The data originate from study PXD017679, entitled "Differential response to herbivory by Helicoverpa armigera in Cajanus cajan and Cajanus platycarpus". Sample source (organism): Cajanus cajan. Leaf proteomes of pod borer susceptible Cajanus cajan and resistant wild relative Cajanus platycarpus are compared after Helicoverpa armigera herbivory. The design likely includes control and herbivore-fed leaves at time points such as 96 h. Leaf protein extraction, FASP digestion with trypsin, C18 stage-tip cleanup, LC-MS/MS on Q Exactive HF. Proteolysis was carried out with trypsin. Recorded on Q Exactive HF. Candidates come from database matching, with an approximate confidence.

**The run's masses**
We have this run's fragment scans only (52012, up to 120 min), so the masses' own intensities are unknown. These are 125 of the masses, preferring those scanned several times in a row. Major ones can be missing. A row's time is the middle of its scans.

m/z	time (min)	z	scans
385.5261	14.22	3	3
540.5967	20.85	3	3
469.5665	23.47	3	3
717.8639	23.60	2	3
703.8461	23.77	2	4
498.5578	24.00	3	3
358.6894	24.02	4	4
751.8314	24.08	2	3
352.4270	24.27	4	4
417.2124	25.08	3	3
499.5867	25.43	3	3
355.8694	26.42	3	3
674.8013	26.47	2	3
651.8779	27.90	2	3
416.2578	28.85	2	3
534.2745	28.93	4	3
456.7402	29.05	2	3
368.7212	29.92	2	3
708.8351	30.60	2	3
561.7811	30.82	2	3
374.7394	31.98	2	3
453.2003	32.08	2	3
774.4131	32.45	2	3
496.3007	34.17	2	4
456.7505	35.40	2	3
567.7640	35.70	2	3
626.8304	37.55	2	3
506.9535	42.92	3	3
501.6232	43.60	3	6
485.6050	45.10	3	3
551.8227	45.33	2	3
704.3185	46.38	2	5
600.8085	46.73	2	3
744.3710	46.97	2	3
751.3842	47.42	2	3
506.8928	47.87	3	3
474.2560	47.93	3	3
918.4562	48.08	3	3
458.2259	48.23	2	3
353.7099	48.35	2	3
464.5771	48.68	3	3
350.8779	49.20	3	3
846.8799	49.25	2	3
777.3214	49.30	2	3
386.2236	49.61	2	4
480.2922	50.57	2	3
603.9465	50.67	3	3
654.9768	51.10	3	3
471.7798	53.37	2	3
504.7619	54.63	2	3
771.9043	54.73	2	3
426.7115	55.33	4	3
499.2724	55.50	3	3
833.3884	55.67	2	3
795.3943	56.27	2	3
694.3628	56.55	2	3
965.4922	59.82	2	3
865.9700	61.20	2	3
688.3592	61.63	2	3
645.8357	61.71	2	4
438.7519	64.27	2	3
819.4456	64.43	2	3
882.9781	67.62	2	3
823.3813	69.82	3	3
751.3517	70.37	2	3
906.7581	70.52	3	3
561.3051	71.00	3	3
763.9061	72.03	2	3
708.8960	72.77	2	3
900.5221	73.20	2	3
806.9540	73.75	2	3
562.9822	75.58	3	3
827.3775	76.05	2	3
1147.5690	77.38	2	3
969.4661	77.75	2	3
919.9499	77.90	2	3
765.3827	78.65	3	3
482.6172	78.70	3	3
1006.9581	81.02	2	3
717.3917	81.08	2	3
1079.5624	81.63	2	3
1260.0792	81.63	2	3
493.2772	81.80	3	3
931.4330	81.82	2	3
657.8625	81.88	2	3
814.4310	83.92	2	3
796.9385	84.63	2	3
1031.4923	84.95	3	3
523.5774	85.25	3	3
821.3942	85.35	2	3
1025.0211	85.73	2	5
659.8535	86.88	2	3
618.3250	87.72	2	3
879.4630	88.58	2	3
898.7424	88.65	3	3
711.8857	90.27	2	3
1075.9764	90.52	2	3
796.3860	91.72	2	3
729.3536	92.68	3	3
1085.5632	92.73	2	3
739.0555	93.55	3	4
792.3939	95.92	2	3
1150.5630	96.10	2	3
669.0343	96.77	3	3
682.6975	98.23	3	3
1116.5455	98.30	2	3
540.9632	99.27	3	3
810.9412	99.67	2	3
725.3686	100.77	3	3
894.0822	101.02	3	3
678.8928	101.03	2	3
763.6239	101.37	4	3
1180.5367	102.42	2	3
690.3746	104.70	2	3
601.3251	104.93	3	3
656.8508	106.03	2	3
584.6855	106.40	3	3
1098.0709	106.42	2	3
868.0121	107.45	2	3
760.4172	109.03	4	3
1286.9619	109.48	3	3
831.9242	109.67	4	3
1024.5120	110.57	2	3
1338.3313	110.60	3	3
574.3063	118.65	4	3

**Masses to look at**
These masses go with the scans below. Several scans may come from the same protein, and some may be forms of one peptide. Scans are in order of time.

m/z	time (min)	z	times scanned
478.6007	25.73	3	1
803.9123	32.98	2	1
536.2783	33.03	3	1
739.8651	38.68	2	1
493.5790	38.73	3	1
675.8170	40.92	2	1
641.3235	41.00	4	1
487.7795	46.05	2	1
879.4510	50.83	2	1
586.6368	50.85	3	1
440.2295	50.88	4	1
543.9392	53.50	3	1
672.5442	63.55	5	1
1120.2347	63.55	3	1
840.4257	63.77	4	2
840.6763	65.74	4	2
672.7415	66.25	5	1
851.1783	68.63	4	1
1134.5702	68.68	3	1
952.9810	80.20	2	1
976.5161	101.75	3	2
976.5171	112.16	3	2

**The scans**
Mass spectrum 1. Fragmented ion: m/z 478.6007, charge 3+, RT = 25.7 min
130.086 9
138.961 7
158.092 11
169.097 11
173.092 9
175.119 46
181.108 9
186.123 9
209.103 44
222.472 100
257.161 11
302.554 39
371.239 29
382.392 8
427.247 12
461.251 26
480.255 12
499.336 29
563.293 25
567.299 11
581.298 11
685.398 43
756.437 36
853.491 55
Peptide candidates:
1. HATVATPAGEKPVR | 99%
Protein: Malate dehydrogenase (KK1_023424, A0A151T1Y5)
Peak annotations: 175.119 y1, 371.239 y3, 186.123 y3^2+, 499.336 y4, 685.398 y6, 756.437 y7, 853.491 y8, 427.247 y8^2+, 209.103 b2, 480.255 b5, 581.298 b6, 158.092 y1-NH3, 257.161 y2-NH3, 563.293 b6-H2O, 181.108 a2, 169.097 internal-PA, 173.092 internal-AT

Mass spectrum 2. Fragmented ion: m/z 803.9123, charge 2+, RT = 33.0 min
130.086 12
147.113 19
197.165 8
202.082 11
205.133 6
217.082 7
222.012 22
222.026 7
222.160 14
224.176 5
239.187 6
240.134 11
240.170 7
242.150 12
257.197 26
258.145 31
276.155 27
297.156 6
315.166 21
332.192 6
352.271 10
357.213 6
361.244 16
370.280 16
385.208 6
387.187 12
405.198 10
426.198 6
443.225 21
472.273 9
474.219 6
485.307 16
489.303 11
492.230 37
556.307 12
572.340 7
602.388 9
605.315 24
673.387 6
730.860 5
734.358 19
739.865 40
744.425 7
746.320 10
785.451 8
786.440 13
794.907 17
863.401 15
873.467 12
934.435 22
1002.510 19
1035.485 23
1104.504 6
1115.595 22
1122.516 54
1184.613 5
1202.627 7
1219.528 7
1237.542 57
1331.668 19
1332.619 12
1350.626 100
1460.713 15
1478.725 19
Peptide candidates: no reliable match

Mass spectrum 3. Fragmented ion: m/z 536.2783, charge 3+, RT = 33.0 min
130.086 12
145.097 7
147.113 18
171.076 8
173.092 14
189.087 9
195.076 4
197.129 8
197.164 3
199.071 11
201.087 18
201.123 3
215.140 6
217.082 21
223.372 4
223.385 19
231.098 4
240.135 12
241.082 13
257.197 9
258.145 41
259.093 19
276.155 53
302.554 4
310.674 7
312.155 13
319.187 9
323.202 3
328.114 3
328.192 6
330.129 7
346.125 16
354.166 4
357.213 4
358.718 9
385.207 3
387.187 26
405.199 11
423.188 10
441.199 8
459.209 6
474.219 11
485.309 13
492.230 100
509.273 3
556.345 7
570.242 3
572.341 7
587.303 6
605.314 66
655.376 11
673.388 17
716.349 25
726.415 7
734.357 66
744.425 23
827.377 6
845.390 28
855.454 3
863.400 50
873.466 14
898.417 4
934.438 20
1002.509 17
Peptide candidates: no confident match

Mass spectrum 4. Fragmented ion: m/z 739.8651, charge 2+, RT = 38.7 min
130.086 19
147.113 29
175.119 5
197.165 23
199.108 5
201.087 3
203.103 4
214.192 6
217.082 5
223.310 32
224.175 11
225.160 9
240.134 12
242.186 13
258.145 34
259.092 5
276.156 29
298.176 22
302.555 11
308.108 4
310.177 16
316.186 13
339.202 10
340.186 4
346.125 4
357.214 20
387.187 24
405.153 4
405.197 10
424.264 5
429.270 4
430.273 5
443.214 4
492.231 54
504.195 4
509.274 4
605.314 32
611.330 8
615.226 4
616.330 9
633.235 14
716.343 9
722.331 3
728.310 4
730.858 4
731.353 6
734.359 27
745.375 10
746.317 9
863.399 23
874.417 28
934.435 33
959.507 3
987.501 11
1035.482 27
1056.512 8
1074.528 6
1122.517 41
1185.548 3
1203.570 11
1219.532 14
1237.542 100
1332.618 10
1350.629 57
Peptide candidates: unidentified

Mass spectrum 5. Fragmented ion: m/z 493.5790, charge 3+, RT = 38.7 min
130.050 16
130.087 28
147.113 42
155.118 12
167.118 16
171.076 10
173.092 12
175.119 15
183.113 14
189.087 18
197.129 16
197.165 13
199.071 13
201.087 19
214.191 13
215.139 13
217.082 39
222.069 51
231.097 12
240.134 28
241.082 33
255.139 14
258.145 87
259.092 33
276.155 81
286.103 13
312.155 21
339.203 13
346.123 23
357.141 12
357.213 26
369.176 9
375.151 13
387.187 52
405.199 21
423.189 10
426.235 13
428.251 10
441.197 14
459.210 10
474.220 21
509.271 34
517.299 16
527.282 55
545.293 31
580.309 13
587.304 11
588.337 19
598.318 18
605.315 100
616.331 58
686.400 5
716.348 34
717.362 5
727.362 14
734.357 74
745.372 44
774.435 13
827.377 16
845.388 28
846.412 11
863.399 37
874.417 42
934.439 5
Peptide candidates: unassigned

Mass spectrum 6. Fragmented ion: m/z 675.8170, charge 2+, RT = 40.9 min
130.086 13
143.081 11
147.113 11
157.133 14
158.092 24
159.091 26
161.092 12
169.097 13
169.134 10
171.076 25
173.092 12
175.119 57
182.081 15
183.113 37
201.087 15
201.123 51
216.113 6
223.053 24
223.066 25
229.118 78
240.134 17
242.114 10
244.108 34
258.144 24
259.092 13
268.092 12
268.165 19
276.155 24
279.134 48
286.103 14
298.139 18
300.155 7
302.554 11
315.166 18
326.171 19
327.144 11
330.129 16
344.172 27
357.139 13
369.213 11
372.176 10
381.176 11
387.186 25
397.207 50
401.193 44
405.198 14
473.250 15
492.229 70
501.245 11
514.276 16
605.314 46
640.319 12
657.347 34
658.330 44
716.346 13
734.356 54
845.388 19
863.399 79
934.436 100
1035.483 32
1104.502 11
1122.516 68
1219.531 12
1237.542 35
Peptide candidates: none found

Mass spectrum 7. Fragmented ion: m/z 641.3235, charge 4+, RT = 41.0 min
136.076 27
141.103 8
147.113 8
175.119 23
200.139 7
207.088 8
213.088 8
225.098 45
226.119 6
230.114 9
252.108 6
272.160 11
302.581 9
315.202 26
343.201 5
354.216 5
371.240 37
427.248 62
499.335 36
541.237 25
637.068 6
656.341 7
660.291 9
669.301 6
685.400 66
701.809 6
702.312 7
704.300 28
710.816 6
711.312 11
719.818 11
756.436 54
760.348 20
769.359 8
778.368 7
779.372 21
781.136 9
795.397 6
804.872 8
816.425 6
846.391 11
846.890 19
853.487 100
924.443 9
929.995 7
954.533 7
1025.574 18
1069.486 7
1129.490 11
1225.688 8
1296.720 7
Against scan 1, the neutral mass is about 1128.48 Da heavier. The peaks in common include that scan's y1, y3, y4, y6, y7, y8 and y8^2+.
Peptide candidates:
1. HSSTQYPDVNHATVATPAGEKPVR | 99%
Protein: Malate dehydrogenase (KK1_023424, A0A151T1Y5)
Peak annotations: 175.119 y1, 371.240 y3, 499.335 y4, 685.400 y6, 343.201 y6^2+, 756.436 y7, 853.487 y8, 427.248 y8^2+, 954.533 y9, 1025.574 y10, 1225.688 y12, 1296.720 y13, 929.995 y18^2+, 225.098 b2, 541.237 b5, 704.300 b6, 1129.490 b10, 669.301 b12^2+, 719.818 b13^2+, 769.359 b14^2+, 804.872 b15^2+, 354.216 y3-NH3, 207.088 b2-H2O, 660.291 b12-H2O^2+, 710.816 b13-H2O^2+, 711.312 b13-NH3^2+, 760.348 b14-H2O^2+, 846.391 b16-H2O^2+, 846.890 b16-NH3^2+, 637.068 precursor-NH3^4+, 213.088 internal-PD, 226.119 internal-PAG, 230.114 internal-TQ, 252.108 internal-NH, 272.160 internal-ATV, 136.076 immonium Y

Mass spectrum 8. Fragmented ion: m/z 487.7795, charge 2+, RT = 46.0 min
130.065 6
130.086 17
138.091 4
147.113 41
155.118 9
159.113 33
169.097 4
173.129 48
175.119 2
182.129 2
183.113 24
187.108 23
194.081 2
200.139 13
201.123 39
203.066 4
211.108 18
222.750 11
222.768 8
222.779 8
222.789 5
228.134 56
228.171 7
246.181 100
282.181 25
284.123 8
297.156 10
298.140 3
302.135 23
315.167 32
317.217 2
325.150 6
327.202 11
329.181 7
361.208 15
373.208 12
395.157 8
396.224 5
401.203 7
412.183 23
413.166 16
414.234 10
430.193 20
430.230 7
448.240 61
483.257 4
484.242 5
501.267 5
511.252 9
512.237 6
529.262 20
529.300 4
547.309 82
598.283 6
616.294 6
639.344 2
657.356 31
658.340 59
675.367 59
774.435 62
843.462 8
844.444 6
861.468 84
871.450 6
Peptide candidates:
1. LSVQVSDVK | 99%
Protein: Malate dehydrogenase (KK1_023424, A0A151T1Y5)
Peak annotations: 147.113 y1, 246.181 y2, 361.208 y3, 448.240 y4, 547.309 y5, 675.367 y6, 774.435 y7, 861.468 y8, 201.123 b2, 130.086 y1-NH3, 228.171 y2-H2O, 430.230 y4-H2O, 529.300 y5-H2O, 657.356 y6-H2O, 658.340 y6-NH3, 329.181 y6-H2O^2+, 843.462 y8-H2O, 844.444 y8-NH3, 183.113 b2-H2O, 282.181 b3-H2O, 173.129 a2, 159.113 internal-SV-CO, 169.097 internal-SV-H2O, 187.108 internal-SV, 200.139 internal-VQ-CO, 203.066 internal-SD, 228.134 internal-VQ, 284.123 internal-VSD-H2O, 297.156 internal-SVQ-H2O, 302.135 internal-VSD, 315.167 internal-SVQ, 327.202 internal-VQV, 401.203 internal-VSDV, 414.234 internal-SVQV, 430.193 internal-QVSD

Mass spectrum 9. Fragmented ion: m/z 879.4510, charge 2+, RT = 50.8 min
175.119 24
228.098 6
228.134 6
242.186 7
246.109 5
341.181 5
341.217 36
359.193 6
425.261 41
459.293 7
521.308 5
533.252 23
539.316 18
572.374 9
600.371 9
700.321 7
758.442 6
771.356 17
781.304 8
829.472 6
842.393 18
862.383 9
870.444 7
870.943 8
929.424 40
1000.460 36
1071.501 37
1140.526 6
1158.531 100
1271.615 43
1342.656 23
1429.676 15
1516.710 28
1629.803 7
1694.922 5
Peptide candidates:
1. KLSSALSAASAAC(+57.02)DHIR | 99%
Protein: Malate dehydrogenase (KK1_023424, A0A151T1Y5)
Peak annotations: 175.119 y1, 425.261 y3, 700.321 y5, 771.356 y6, 842.393 y7, 929.424 y8, 1000.460 y9, 1071.501 y10, 1158.531 y11, 1271.615 y12, 1342.656 y13, 1429.676 y14, 1516.710 y15, 1629.803 y16, 242.186 b2, 600.371 b6, 758.442 b8, 829.472 b9, 1140.526 y11-H2O, 572.374 a6, 870.444 precursor-H2O^2+, 870.943 precursor-NH3^2+, 228.098 internal-SSA-H2O, 246.109 internal-SSA, 359.193 internal-LSSA

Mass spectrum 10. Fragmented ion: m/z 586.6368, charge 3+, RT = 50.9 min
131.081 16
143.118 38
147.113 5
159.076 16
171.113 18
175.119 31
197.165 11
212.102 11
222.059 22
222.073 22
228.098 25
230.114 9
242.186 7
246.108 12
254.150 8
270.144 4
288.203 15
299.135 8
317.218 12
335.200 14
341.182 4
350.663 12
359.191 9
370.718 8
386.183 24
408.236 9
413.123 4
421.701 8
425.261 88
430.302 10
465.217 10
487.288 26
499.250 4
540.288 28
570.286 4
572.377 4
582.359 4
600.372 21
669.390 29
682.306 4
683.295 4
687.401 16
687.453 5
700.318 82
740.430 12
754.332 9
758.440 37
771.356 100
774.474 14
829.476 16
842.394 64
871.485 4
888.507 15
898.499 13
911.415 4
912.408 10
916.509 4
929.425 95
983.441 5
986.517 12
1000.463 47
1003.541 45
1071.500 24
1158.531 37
The same neutral mass as scan 9, at another charge and at about the same time. The peaks in common include that scan's y3, y5, y6, y7, y8, y9, y10 and y11.
Peptide candidates:
1. KLSSALSAASAAC(+57.02)DHIR | 99%
Protein: Malate dehydrogenase (KK1_023424, A0A151T1Y5)
Peak annotations: 175.119 y1, 288.203 y2, 425.261 y3, 540.288 y4, 700.318 y5, 350.663 y5^2+, 771.356 y6, 386.183 y6^2+, 842.394 y7, 421.701 y7^2+, 929.425 y8, 465.217 y8^2+, 1000.463 y9, 1071.500 y10, 1158.531 y11, 242.186 b2, 487.288 b5, 600.372 b6, 687.401 b7, 758.440 b8, 829.476 b9, 916.509 b10, 408.236 y3-NH3, 682.306 y5-H2O, 683.295 y5-NH3, 754.332 y6-NH3, 911.415 y8-H2O, 983.441 y9-NH3, 582.359 b6-H2O, 669.390 b7-H2O, 335.200 b7-H2O^2+, 740.430 b8-H2O, 370.718 b8-H2O^2+, 898.499 b10-H2O, 572.377 a6, 131.081 internal-SA-CO, 159.076 internal-SA, 212.102 internal-SAA-H2O, 228.098 internal-SSA-H2O, 230.114 internal-SAA, 246.108 internal-SSA, 359.191 internal-LSSA, 413.123 internal-C(+57.02)DH
Probably mixed in: AVDNSGTVIGIK, 2+, precursor 587.33. Ions: 147.113 y1, 171.113 b2, 317.218 y3, 430.302 y4, 774.474 y8, 1003.541 y10

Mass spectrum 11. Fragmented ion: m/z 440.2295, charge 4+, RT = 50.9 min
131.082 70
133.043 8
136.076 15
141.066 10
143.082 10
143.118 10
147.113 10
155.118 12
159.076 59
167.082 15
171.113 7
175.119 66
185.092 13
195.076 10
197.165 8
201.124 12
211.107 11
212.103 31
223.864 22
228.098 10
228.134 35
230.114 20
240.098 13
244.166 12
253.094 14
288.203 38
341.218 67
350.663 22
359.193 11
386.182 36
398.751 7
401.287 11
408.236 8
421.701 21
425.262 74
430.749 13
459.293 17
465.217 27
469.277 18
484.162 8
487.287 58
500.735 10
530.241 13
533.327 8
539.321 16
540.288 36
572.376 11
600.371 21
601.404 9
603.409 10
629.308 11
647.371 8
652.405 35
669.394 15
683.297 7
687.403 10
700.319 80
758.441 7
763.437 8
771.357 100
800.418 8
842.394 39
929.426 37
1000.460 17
Same neutral mass as scan 10, at another charge and at about the same time. Shared peaks include scan 10's y5^2+, y6, y6^2+, y7, y7^2+, y8, y8^2+ and y9.
Peptide candidates:
1. KLSSALSAASAAC(+57.02)DHIR | 99%
Protein: Malate dehydrogenase (KK1_023424, A0A151T1Y5)
Peak annotations: 175.119 y1, 288.203 y2, 425.262 y3, 540.288 y4, 700.319 y5, 350.663 y5^2+, 771.357 y6, 386.182 y6^2+, 842.394 y7, 421.701 y7^2+, 929.426 y8, 465.217 y8^2+, 1000.460 y9, 500.735 y9^2+, 487.287 b5, 600.371 b6, 687.403 b7, 758.441 b8, 408.236 y3-NH3, 683.297 y5-NH3, 469.277 b5-H2O, 669.394 b7-H2O, 459.293 a5, 572.376 a6, 131.082 internal-SA-CO, 141.066 internal-SA-H2O, 143.082 internal-AA, 159.076 internal-SA, 201.124 internal-LS, 212.103 internal-SAA-H2O, 230.114 internal-SAA, 253.094 internal-DH, 359.193 internal-LSSA, 484.162 internal-AC(+57.02)DH, 133.043 immonium C(cam)

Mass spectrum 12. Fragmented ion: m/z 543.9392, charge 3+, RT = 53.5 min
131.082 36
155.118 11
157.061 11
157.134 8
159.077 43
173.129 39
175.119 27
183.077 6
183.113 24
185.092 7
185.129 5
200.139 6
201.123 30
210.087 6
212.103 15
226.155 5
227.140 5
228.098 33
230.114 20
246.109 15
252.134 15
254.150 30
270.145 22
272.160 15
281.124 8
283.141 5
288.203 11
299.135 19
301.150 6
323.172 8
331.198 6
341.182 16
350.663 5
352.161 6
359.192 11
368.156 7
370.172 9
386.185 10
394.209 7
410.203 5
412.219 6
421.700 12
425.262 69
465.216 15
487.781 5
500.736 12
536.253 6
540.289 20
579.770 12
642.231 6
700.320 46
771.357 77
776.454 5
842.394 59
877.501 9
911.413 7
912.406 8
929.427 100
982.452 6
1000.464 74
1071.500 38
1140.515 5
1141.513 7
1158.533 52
Against scan 9, the neutral mass is about 128.09 Da lighter. The peaks in common include scan 9's y3, y5, y6, y7, y8, y9, y10 and y11.
Peptide candidates:
1. LSSALSAASAAC(+57.02)DHIR | 99%
Protein: Malate dehydrogenase (KK1_023424, A0A151T1Y5)
Peak annotations: 175.119 y1, 288.203 y2, 425.262 y3, 540.289 y4, 700.320 y5, 350.663 y5^2+, 771.357 y6, 386.185 y6^2+, 842.394 y7, 421.700 y7^2+, 929.427 y8, 465.216 y8^2+, 1000.464 y9, 500.736 y9^2+, 1071.500 y10, 536.253 y10^2+, 1158.533 y11, 579.770 y11^2+, 201.123 b2, 359.192 b4, 911.413 y8-H2O, 912.406 y8-NH3, 982.452 y9-H2O, 1140.515 y11-H2O, 1141.513 y11-NH3, 183.113 b2-H2O, 270.145 b3-H2O, 341.182 b4-H2O, 173.129 a2, 331.198 a4, 131.082 internal-SA-CO, 157.134 internal-AL-CO, 159.077 internal-SA, 185.129 internal-AL, 212.103 internal-SAA-H2O, 228.098 internal-SSA-H2O, 230.114 internal-SAA, 246.109 internal-SSA, 254.150 internal-SAL-H2O, 272.160 internal-SAL, 301.150 internal-AASA

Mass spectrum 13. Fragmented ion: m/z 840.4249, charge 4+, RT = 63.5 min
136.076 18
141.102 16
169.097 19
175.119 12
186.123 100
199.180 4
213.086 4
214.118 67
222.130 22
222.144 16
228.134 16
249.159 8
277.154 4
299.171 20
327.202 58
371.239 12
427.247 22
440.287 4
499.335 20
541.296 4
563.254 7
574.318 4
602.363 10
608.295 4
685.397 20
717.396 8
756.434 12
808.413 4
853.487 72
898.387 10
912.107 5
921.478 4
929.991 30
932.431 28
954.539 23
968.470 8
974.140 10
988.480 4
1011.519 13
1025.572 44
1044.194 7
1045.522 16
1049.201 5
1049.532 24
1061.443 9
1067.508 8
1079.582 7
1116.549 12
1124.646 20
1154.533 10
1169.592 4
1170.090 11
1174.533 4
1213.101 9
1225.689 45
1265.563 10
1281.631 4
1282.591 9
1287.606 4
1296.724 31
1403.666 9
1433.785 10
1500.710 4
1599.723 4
Against scan 7, this peptide measures about 796.41 Da heavier. The peaks in common include that scan's y7, y8, y8^2+, y9, y10, y12, y13 and y18^2+. Moved by the same mass, divided by the ion's charge: scan 7's b6 to 1500.710 (b13 here), b12^2+ to 1067.508 (b19^2+ here).
Peptide candidates:
1. NVIIWGNHSSTQYPDVNHATVATPAGEKPVR | 99%
Protein: Malate dehydrogenase (KK1_023424, A0A151T1Y5)
Peak annotations: 175.119 y1, 371.239 y3, 186.123 y3^2+, 499.335 y4, 685.397 y6, 756.434 y7, 853.487 y8, 427.247 y8^2+, 954.539 y9, 1025.572 y10, 1124.646 y11, 1225.689 y12, 1296.724 y13, 1433.785 y14, 717.396 y14^2+, 929.991 y18^2+, 1011.519 y19^2+, 1169.592 y22^2+, 1213.101 y23^2+, 1281.631 y24^2+, 1049.201 y29^3+, 214.118 b2, 327.202 b3, 440.287 b4, 1500.710 b13, 1067.508 b19^2+, 921.478 y18-NH3^2+, 141.102 internal-PA-CO, 169.097 internal-PA, 213.086 internal-PD, 563.254 internal-PDVNH, 136.076 immonium Y, 1170.090 y22^2+ 13C

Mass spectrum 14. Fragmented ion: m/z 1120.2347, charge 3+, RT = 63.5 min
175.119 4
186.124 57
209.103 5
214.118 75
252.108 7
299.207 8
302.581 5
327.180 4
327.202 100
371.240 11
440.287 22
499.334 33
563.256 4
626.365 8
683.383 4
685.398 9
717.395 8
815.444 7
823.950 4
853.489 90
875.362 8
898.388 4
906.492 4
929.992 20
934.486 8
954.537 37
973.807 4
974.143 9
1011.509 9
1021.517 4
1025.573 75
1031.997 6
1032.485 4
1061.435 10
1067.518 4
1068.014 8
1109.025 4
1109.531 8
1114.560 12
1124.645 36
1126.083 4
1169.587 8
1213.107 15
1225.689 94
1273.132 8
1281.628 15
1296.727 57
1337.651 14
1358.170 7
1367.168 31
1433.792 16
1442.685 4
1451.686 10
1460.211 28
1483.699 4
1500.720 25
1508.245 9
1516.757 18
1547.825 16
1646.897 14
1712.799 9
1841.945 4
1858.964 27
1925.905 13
Same neutral mass as scan 13, at another charge and at about the same time. The peaks in common include scan 13's y12, y13, y14, y14^2+, y18^2+, y22^2+, y23^2+ and y24^2+.
Peptide candidates:
1. NVIIWGNHSSTQYPDVNHATVATPAGEKPVR | 99%
Protein: Malate dehydrogenase (KK1_023424, A0A151T1Y5)
Peak annotations: 175.119 y1, 371.240 y3, 186.124 y3^2+, 499.334 y4, 685.398 y6, 853.489 y8, 954.537 y9, 1025.573 y10, 1124.645 y11, 1225.689 y12, 1296.727 y13, 1433.792 y14, 717.395 y14^2+, 1547.825 y15, 1646.897 y16, 823.950 y16^2+, 1858.964 y18, 929.992 y18^2+, 1126.083 y21^2+, 1169.587 y22^2+, 1213.107 y23^2+, 1281.628 y24^2+, 1367.168 y26^2+, 1460.211 y27^2+, 1516.757 y28^2+, 1011.509 y28^3+, 214.118 b2, 327.202 b3, 440.287 b4, 626.365 b5, 683.383 b6, 934.486 b8, 1021.517 b9, 1337.651 b12, 1500.720 b13, 1712.799 b15, 1925.905 b17, 1031.997 b18^2+, 815.444 y16-NH3^2+, 1841.945 y18-NH3, 1273.132 y24-NH3^2+, 1358.170 y26-H2O^2+, 1451.686 y27-NH3^2+, 1508.245 y28-NH3^2+, 1483.699 b13-NH3, 1109.025 b20-H2O^2+, 299.207 a3, 906.492 a8, 1114.560 precursor-NH3^3+, 209.103 internal-HA, 252.108 internal-NH, 563.256 internal-PDVNH, 1109.531 b20-H2O^2+ 13C

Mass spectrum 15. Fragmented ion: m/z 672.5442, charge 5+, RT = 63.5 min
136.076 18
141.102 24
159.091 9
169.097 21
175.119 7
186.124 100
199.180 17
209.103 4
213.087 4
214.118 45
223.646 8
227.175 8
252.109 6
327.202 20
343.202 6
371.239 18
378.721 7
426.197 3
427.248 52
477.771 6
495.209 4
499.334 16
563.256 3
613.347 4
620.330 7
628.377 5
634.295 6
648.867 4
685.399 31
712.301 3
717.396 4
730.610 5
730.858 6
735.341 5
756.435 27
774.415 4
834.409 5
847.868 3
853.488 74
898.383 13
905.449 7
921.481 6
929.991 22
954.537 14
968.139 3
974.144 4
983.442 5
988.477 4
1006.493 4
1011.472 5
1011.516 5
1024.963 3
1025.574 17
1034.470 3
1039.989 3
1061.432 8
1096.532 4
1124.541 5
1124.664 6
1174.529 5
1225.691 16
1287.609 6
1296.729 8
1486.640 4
The same neutral mass as scan 14, in a different charge state and at about the same time. Recurring here: scan 14's y6, y8, y9, y10, y12, y13, y14^2+ and y18^2+.
Peptide candidates:
1. NVIIWGNHSSTQYPDVNHATVATPAGEKPVR | 99%
Protein: Malate dehydrogenase (KK1_023424, A0A151T1Y5)
Peak annotations: 175.119 y1, 371.239 y3, 186.124 y3^2+, 499.334 y4, 628.377 y5, 685.399 y6, 343.202 y6^2+, 756.435 y7, 378.721 y7^2+, 853.488 y8, 427.248 y8^2+, 954.537 y9, 477.771 y9^2+, 1025.574 y10, 1225.691 y12, 613.347 y12^2+, 1296.729 y13, 648.867 y13^2+, 717.396 y14^2+, 774.415 y15^2+, 929.991 y18^2+, 620.330 y18^3+, 1011.516 y19^2+, 214.118 b2, 327.202 b3, 921.481 y18-NH3^2+, 141.102 internal-PA-CO, 169.097 internal-PA, 199.180 internal-II-CO, 209.103 internal-HA, 213.087 internal-PD, 227.175 internal-II, 252.109 internal-NH, 426.197 internal-PDVN, 495.209 internal-WGNH, 563.256 internal-PDVNH, 634.295 internal-PDVNHA, 136.076 immonium Y, 159.091 immonium W

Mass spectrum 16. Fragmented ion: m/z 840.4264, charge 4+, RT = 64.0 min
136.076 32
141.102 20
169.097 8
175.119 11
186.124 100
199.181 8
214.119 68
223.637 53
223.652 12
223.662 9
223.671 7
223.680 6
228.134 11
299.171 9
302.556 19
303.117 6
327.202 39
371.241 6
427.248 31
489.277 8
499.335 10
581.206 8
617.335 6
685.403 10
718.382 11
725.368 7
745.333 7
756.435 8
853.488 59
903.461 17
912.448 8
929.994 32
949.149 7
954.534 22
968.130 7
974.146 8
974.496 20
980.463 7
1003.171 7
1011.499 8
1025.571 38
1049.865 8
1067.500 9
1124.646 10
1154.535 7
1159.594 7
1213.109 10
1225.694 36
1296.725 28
The same neutral mass as scan 14, in a different charge state and at about the same time. Recurring here: that scan's y9, y10, y11, y12, y13, y18^2+, y23^2+ and y28^3+.
Peptide candidates:
1. NVIIWGNHSSTQYPDVNHATVATPAGEKPVR | 99%
Protein: Malate dehydrogenase (KK1_023424, A0A151T1Y5)
Peak annotations: 175.119 y1, 371.241 y3, 186.124 y3^2+, 499.335 y4, 685.403 y6, 756.435 y7, 853.488 y8, 427.248 y8^2+, 954.534 y9, 1025.571 y10, 1124.646 y11, 1225.694 y12, 1296.725 y13, 929.994 y18^2+, 1213.109 y23^2+, 1011.499 y28^3+, 214.119 b2, 327.202 b3, 1067.500 b19^2+, 141.102 internal-PA-CO, 169.097 internal-PA, 136.076 immonium Y

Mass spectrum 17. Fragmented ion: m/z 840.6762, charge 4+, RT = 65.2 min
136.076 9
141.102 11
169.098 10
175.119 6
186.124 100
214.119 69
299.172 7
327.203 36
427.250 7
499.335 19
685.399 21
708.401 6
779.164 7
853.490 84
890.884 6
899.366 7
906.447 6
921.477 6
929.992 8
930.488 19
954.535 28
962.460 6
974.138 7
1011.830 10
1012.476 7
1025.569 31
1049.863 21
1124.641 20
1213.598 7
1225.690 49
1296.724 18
Relative to scan 15, this peptide measures about 0.99 Da heavier. Shared peaks include that scan's y4, y6, y8, y8^2+, y9, y10, y12 and y13. Shifted by that mass, divided by the ion's charge: that scan's y18^2+ to 930.488.
Peptide candidates:
1. NVIIWGNHSSTQYPDVN(+0.98)HATVATPAGEKPVR | 65%
2. NVIIWGN(+0.98)HSSTQYPDVNHATVATPAGEKPVR | 10%
3. NVIIWGNHSSTQ(+0.98)YPDVNHATVATPAGEKPVR | 10%
Protein: Malate dehydrogenase (KK1_023424, A0A151T1Y5)
Peak annotations under the best match: 175.119 y1, 186.124 y3^2+, 499.335 y4, 685.399 y6, 853.490 y8, 427.250 y8^2+, 954.535 y9, 1025.569 y10, 1124.641 y11, 1225.690 y12, 1296.724 y13, 930.488 y18^2+, 1213.598 y23^2+, 974.138 y27^3+, 1011.830 y28^3+, 214.119 b2, 327.203 b3, 906.447 b16^2+, 921.477 y18-H2O^2+, 141.102 internal-PA-CO, 169.098 internal-PA, 136.076 immonium Y

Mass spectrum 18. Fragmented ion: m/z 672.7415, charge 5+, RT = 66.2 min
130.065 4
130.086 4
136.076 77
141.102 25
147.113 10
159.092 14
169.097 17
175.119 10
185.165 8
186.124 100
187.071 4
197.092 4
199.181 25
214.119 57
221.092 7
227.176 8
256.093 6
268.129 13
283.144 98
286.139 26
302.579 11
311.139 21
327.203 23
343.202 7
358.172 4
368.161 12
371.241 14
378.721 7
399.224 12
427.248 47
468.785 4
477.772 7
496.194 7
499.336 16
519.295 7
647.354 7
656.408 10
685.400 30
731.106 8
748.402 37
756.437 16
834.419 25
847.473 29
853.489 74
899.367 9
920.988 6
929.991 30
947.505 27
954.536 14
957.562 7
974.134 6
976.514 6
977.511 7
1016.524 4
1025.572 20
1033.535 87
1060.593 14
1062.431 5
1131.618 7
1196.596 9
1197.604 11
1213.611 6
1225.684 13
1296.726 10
Peptide candidates:
1. NVIIWGN(+0.98)HSSTQYPDVNHATVATPAGEKPVR | 45%
2. NVIIWGNHSSTQ(+0.98)YPDVNHATVATPAGEKPVR | 40%
Protein: Malate dehydrogenase (KK1_023424, A0A151T1Y5)
Peak annotations under the best match: 175.119 y1, 371.241 y3, 186.124 y3^2+, 499.336 y4, 685.400 y6, 343.202 y6^2+, 756.437 y7, 378.721 y7^2+, 853.489 y8, 427.248 y8^2+, 954.536 y9, 477.772 y9^2+, 1025.572 y10, 1225.684 y12, 1296.726 y13, 929.991 y18^2+, 974.134 y27^3+, 214.119 b2, 327.203 b3, 920.988 y18-H2O^2+, 197.092 b2-NH3, 141.102 internal-PA-CO, 169.097 internal-PA, 187.071 internal-GE, 199.181 internal-II-CO, 227.176 internal-II, 496.194 internal-WGN(+0.98)H, 136.076 immonium Y, 159.092 immonium W

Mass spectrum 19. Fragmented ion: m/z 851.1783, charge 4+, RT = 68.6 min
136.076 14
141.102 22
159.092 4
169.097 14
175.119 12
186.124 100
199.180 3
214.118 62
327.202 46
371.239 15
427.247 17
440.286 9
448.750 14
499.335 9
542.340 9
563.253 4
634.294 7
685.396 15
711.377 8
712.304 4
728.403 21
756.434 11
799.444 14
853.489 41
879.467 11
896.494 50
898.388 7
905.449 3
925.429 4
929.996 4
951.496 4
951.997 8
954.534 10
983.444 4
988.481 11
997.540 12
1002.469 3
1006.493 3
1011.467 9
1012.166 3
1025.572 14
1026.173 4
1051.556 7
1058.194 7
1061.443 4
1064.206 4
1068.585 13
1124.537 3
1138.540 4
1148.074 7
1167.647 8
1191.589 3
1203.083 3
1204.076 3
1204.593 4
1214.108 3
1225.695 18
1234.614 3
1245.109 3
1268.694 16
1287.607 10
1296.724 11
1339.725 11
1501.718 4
Against scan 15, this peptide measures about 43.00 Da heavier. The peaks in common include scan 15's b2, b3, y1, y3 and y3^2+. Shifted by that mass, divided by the ion's charge: scan 15's y4 to 542.340, y6 to 728.403, y7 to 799.444, y8 to 896.494, y8^2+ to 448.750.
Peptide candidates:
1. NVIIWGNHSSTQYPDVNHATVATPAGEK(+43.01)PVR | 85%
Protein: Malate dehydrogenase (KK1_023424, A0A151T1Y5)
Peak annotations: 175.119 y1, 371.239 y3, 186.124 y3^2+, 542.340 y4, 728.403 y6, 799.444 y7, 896.494 y8, 448.750 y8^2+, 997.540 y9, 1068.585 y10, 1167.647 y11, 1268.694 y12, 1339.725 y13, 951.496 y18^2+, 1234.614 y23^2+, 214.118 b2, 327.202 b3, 440.286 b4, 1203.083 b22^2+, 711.377 y6-NH3, 879.467 y8-NH3, 1051.556 y10-NH3, 1191.589 b11-H2O, 141.102 internal-PA-CO, 169.097 internal-PA, 563.253 internal-PDVNH, 634.294 internal-PDVNHA, 136.076 immonium Y, 159.092 immonium W, 951.997 y18^2+ 13C

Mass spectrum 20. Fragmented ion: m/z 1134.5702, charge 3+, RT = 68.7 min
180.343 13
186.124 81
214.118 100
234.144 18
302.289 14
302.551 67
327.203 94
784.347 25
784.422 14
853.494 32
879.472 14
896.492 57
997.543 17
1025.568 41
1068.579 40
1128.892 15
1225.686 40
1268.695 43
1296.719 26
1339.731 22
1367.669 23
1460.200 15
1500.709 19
Peptide candidates:
1. NVIIWGNHSSTQYPDVNHATVATPAGEK(+43.01)PVR | 40%
Protein: Malate dehydrogenase (KK1_023424, A0A151T1Y5), if the peptide is right
Peak annotations: 186.124 y3^2+, 896.492 y8, 997.543 y9, 1068.579 y10, 1268.695 y12, 1339.731 y13, 214.118 b2, 327.203 b3, 1500.709 b13, 879.472 y8-NH3, 1128.892 precursor-NH3^3+

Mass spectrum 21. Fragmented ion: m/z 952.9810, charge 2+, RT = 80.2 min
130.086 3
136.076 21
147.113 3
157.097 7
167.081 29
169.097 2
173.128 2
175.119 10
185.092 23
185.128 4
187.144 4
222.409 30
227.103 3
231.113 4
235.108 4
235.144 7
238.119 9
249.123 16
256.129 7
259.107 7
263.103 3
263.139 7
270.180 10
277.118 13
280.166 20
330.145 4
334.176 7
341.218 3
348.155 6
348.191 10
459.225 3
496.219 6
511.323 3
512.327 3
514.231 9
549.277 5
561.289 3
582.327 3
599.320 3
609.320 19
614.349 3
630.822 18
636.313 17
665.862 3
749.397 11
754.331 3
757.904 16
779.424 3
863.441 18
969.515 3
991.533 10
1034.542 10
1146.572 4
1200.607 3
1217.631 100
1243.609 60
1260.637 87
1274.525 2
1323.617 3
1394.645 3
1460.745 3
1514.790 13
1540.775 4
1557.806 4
Peptide candidates:
1. EFAPSIPEK(+43.01)NISC(+57.02)LTR | 90%
Protein: Malate dehydrogenase (KK1_023424, A0A151T1Y5)
Peak annotations: 175.119 y1, 549.277 y4, 636.313 y5, 749.397 y6, 863.441 y7, 1034.542 y8, 1260.637 y10, 630.822 y10^2+, 1460.745 y12, 1557.806 y13, 277.118 b2, 348.155 b3, 1243.609 y10-NH3, 1540.775 y13-NH3, 259.107 b2-H2O, 330.145 b3-H2O, 514.231 b5-H2O, 249.123 a2, 157.097 internal-PS-CO, 167.081 internal-PS-H2O, 169.097 internal-AP, 185.092 internal-PS, 227.103 internal-PE, 238.119 internal-APS-H2O, 256.129 internal-APS

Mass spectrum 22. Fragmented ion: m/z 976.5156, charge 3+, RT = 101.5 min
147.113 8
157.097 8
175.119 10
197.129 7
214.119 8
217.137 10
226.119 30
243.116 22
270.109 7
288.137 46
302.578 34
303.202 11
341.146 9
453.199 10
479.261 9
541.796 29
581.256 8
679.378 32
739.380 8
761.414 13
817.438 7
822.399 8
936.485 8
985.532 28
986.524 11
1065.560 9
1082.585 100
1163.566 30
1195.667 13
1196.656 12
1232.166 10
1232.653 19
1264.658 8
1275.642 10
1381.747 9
Peptide candidates:
1. GVMLGPDQPVILHM(+15.99)LDIPPAAESLNGVK | 90%
Protein: Malate dehydrogenase (KK1_023424, A0A151T1Y5)
Peak annotations: 147.113 y1, 303.202 y3, 817.438 y8, 985.532 y10, 1082.585 y11, 541.796 y11^2+, 1195.667 y12, 157.097 b2, 288.137 b3, 1065.560 y11-NH3, 197.129 internal-PV, 226.119 internal-QP, 270.109 internal-GPD, 341.146 internal-PDQ

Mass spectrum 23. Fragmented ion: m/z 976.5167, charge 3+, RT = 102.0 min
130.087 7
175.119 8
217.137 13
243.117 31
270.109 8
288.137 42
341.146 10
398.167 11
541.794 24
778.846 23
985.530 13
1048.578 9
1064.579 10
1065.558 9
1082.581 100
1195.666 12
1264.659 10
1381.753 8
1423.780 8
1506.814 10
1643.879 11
The same precursor as scan 22. Shared peaks include that scan's b3, y10, y11, y11^2+ and y12.
Peptide candidates:
1. GVMLGPDQPVILHM(+15.99)LDIPPAAESLNGVK | 60%
Protein: Malate dehydrogenase (KK1_023424, A0A151T1Y5), if the peptide is right
Peak annotations: 985.530 y10, 1082.581 y11, 541.794 y11^2+, 1195.666 y12, 1423.780 y14, 288.137 b3, 130.087 y1-NH3, 1064.579 y11-H2O, 1065.558 y11-NH3, 1506.814 y15-CH4SO, 1643.879 y16-CH4SO, 270.109 internal-GPD, 341.146 internal-PDQ, 398.167 internal-GPDQ

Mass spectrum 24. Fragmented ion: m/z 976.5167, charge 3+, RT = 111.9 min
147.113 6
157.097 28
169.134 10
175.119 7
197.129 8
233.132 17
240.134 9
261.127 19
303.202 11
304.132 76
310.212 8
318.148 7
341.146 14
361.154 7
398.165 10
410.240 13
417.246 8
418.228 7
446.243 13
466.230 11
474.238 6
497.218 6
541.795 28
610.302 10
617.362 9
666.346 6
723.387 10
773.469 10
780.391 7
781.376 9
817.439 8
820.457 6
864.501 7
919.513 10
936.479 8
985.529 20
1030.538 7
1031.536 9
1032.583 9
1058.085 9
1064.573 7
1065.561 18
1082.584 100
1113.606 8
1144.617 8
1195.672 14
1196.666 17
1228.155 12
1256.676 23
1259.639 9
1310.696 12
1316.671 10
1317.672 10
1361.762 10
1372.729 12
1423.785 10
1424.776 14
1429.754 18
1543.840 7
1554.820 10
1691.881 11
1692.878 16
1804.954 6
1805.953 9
Same precursor as scan 22, but 10 min later. A modification may sit on another residue here, which would move the fragments between the two sites. Shared peaks include that scan's b2, y1, y3, y8, y10, y11, y11^2+ and y12.
Peptide candidates:
1. GVM(+15.99)LGPDQPVILHMLDIPPAAESLNGVK | 99%
Protein: Malate dehydrogenase (KK1_023424, A0A151T1Y5)
Peak annotations: 147.113 y1, 303.202 y3, 417.246 y4, 617.362 y6, 817.439 y8, 985.529 y10, 1082.584 y11, 541.795 y11^2+, 1195.672 y12, 1310.696 y13, 1423.785 y14, 1554.820 y15, 1691.881 y16, 1804.954 y17, 157.097 b2, 304.132 b3, 474.238 b5, 1064.573 y11-H2O, 1065.561 y11-NH3, 240.134 b3-CH4SO, 410.240 b5-CH4SO, 446.243 a5, 169.134 internal-PV-CO, 197.129 internal-PV, 233.132 internal-M(+15.99)L-CO, 261.127 internal-M(+15.99)L, 310.212 internal-PVI, 318.148 internal-M(+15.99)LG, 341.146 internal-PDQ, 398.165 internal-GPDQ, 466.230 internal-PPAAE, 497.218 internal-HMLD, 1196.666 y12 13C, 1424.776 y14 13C, 1692.878 y16 13C, 1805.953 y17 13C

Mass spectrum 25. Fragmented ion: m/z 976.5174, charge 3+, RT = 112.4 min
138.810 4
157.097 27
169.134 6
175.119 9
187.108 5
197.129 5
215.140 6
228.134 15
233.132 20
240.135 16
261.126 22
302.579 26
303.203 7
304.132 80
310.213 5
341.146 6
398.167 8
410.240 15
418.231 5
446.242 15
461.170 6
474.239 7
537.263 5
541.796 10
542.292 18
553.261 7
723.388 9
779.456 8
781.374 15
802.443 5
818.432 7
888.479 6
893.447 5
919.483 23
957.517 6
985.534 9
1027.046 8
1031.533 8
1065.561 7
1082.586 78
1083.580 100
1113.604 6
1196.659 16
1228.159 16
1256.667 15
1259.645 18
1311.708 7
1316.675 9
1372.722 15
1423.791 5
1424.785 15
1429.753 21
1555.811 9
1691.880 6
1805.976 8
Same precursor as scan 24. Shared peaks include that scan's b3, b5, y3, y10, y11, y11^2+, y14 and y16.
Peptide candidates:
1. GVM(+15.99)LGPDQPVILHMLDIPPAAESLNGVK | 90%
Protein: Malate dehydrogenase (KK1_023424, A0A151T1Y5)
Peak annotations: 303.203 y3, 888.479 y9, 985.534 y10, 1082.586 y11, 541.796 y11^2+, 1423.791 y14, 1691.880 y16, 957.517 y27^3+, 157.097 b2, 304.132 b3, 474.239 b5, 1065.561 y11-NH3, 240.135 b3-CH4SO, 410.240 b5-CH4SO, 446.242 a5, 310.213 internal-PVI, 341.146 internal-PDQ, 398.167 internal-GPDQ, 553.261 internal-PPAAES

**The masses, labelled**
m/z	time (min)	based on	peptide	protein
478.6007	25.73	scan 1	HATVATPAGEKPVR	Malate dehydrogenase (A0A151T1Y5)
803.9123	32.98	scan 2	no label	-
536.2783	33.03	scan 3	no label	-
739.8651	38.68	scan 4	no label	-
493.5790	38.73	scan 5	no label	-
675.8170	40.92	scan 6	no label	-
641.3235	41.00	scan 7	HSSTQYPDVNHATVATPAGEKPVR	Malate dehydrogenase (A0A151T1Y5)
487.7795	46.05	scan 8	LSVQVSDVK	Malate dehydrogenase (A0A151T1Y5)
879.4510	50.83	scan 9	KLSSALSAASAAC(+57.02)DHIR	Malate dehydrogenase (A0A151T1Y5)
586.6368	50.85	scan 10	KLSSALSAASAAC(+57.02)DHIR	Malate dehydrogenase (A0A151T1Y5)
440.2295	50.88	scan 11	KLSSALSAASAAC(+57.02)DHIR	Malate dehydrogenase (A0A151T1Y5)
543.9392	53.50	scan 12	LSSALSAASAAC(+57.02)DHIR	Malate dehydrogenase (A0A151T1Y5)
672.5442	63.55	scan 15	NVIIWGNHSSTQYPDVNHATVATPAGEKPVR	Malate dehydrogenase (A0A151T1Y5)
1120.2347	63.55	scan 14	NVIIWGNHSSTQYPDVNHATVATPAGEKPVR	Malate dehydrogenase (A0A151T1Y5)
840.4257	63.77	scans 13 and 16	NVIIWGNHSSTQYPDVNHATVATPAGEKPVR	Malate dehydrogenase (A0A151T1Y5)
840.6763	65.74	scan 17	NVIIWGNHSSTQYPDVN(+0.98)HATVATPAGEKPVR (site uncertain)	Malate dehydrogenase (A0A151T1Y5)
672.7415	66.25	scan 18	NVIIWGN(+0.98)HSSTQYPDVNHATVATPAGEKPVR (uncertain)	Malate dehydrogenase (A0A151T1Y5)
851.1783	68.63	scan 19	NVIIWGNHSSTQYPDVNHATVATPAGEK(+43.01)PVR	Malate dehydrogenase (A0A151T1Y5)
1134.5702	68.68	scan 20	NVIIWGNHSSTQYPDVNHATVATPAGEK(+43.01)PVR (only a guess)	Malate dehydrogenase (A0A151T1Y5), if the peptide is right
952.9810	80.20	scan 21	EFAPSIPEK(+43.01)NISC(+57.02)LTR	Malate dehydrogenase (A0A151T1Y5)
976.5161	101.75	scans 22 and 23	GVMLGPDQPVILHM(+15.99)LDIPPAAESLNGVK	Malate dehydrogenase (A0A151T1Y5)
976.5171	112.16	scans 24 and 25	GVM(+15.99)LGPDQPVILHMLDIPPAAESLNGVK	Malate dehydrogenase (A0A151T1Y5)

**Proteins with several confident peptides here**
- Scans 1, 7, 8, 9, 10, 11, 12, 13, 14, 15, 16, 17, 18, 19, 21, 22, 24 and 25: 8 peptides of Malate dehydrogenase (KK1_023424, A0A151T1Y5). These scans cover residues 28-55, 143-158, 172-211 and 240-256 of its 332 residues. Scans 20 and 23 may belong here too.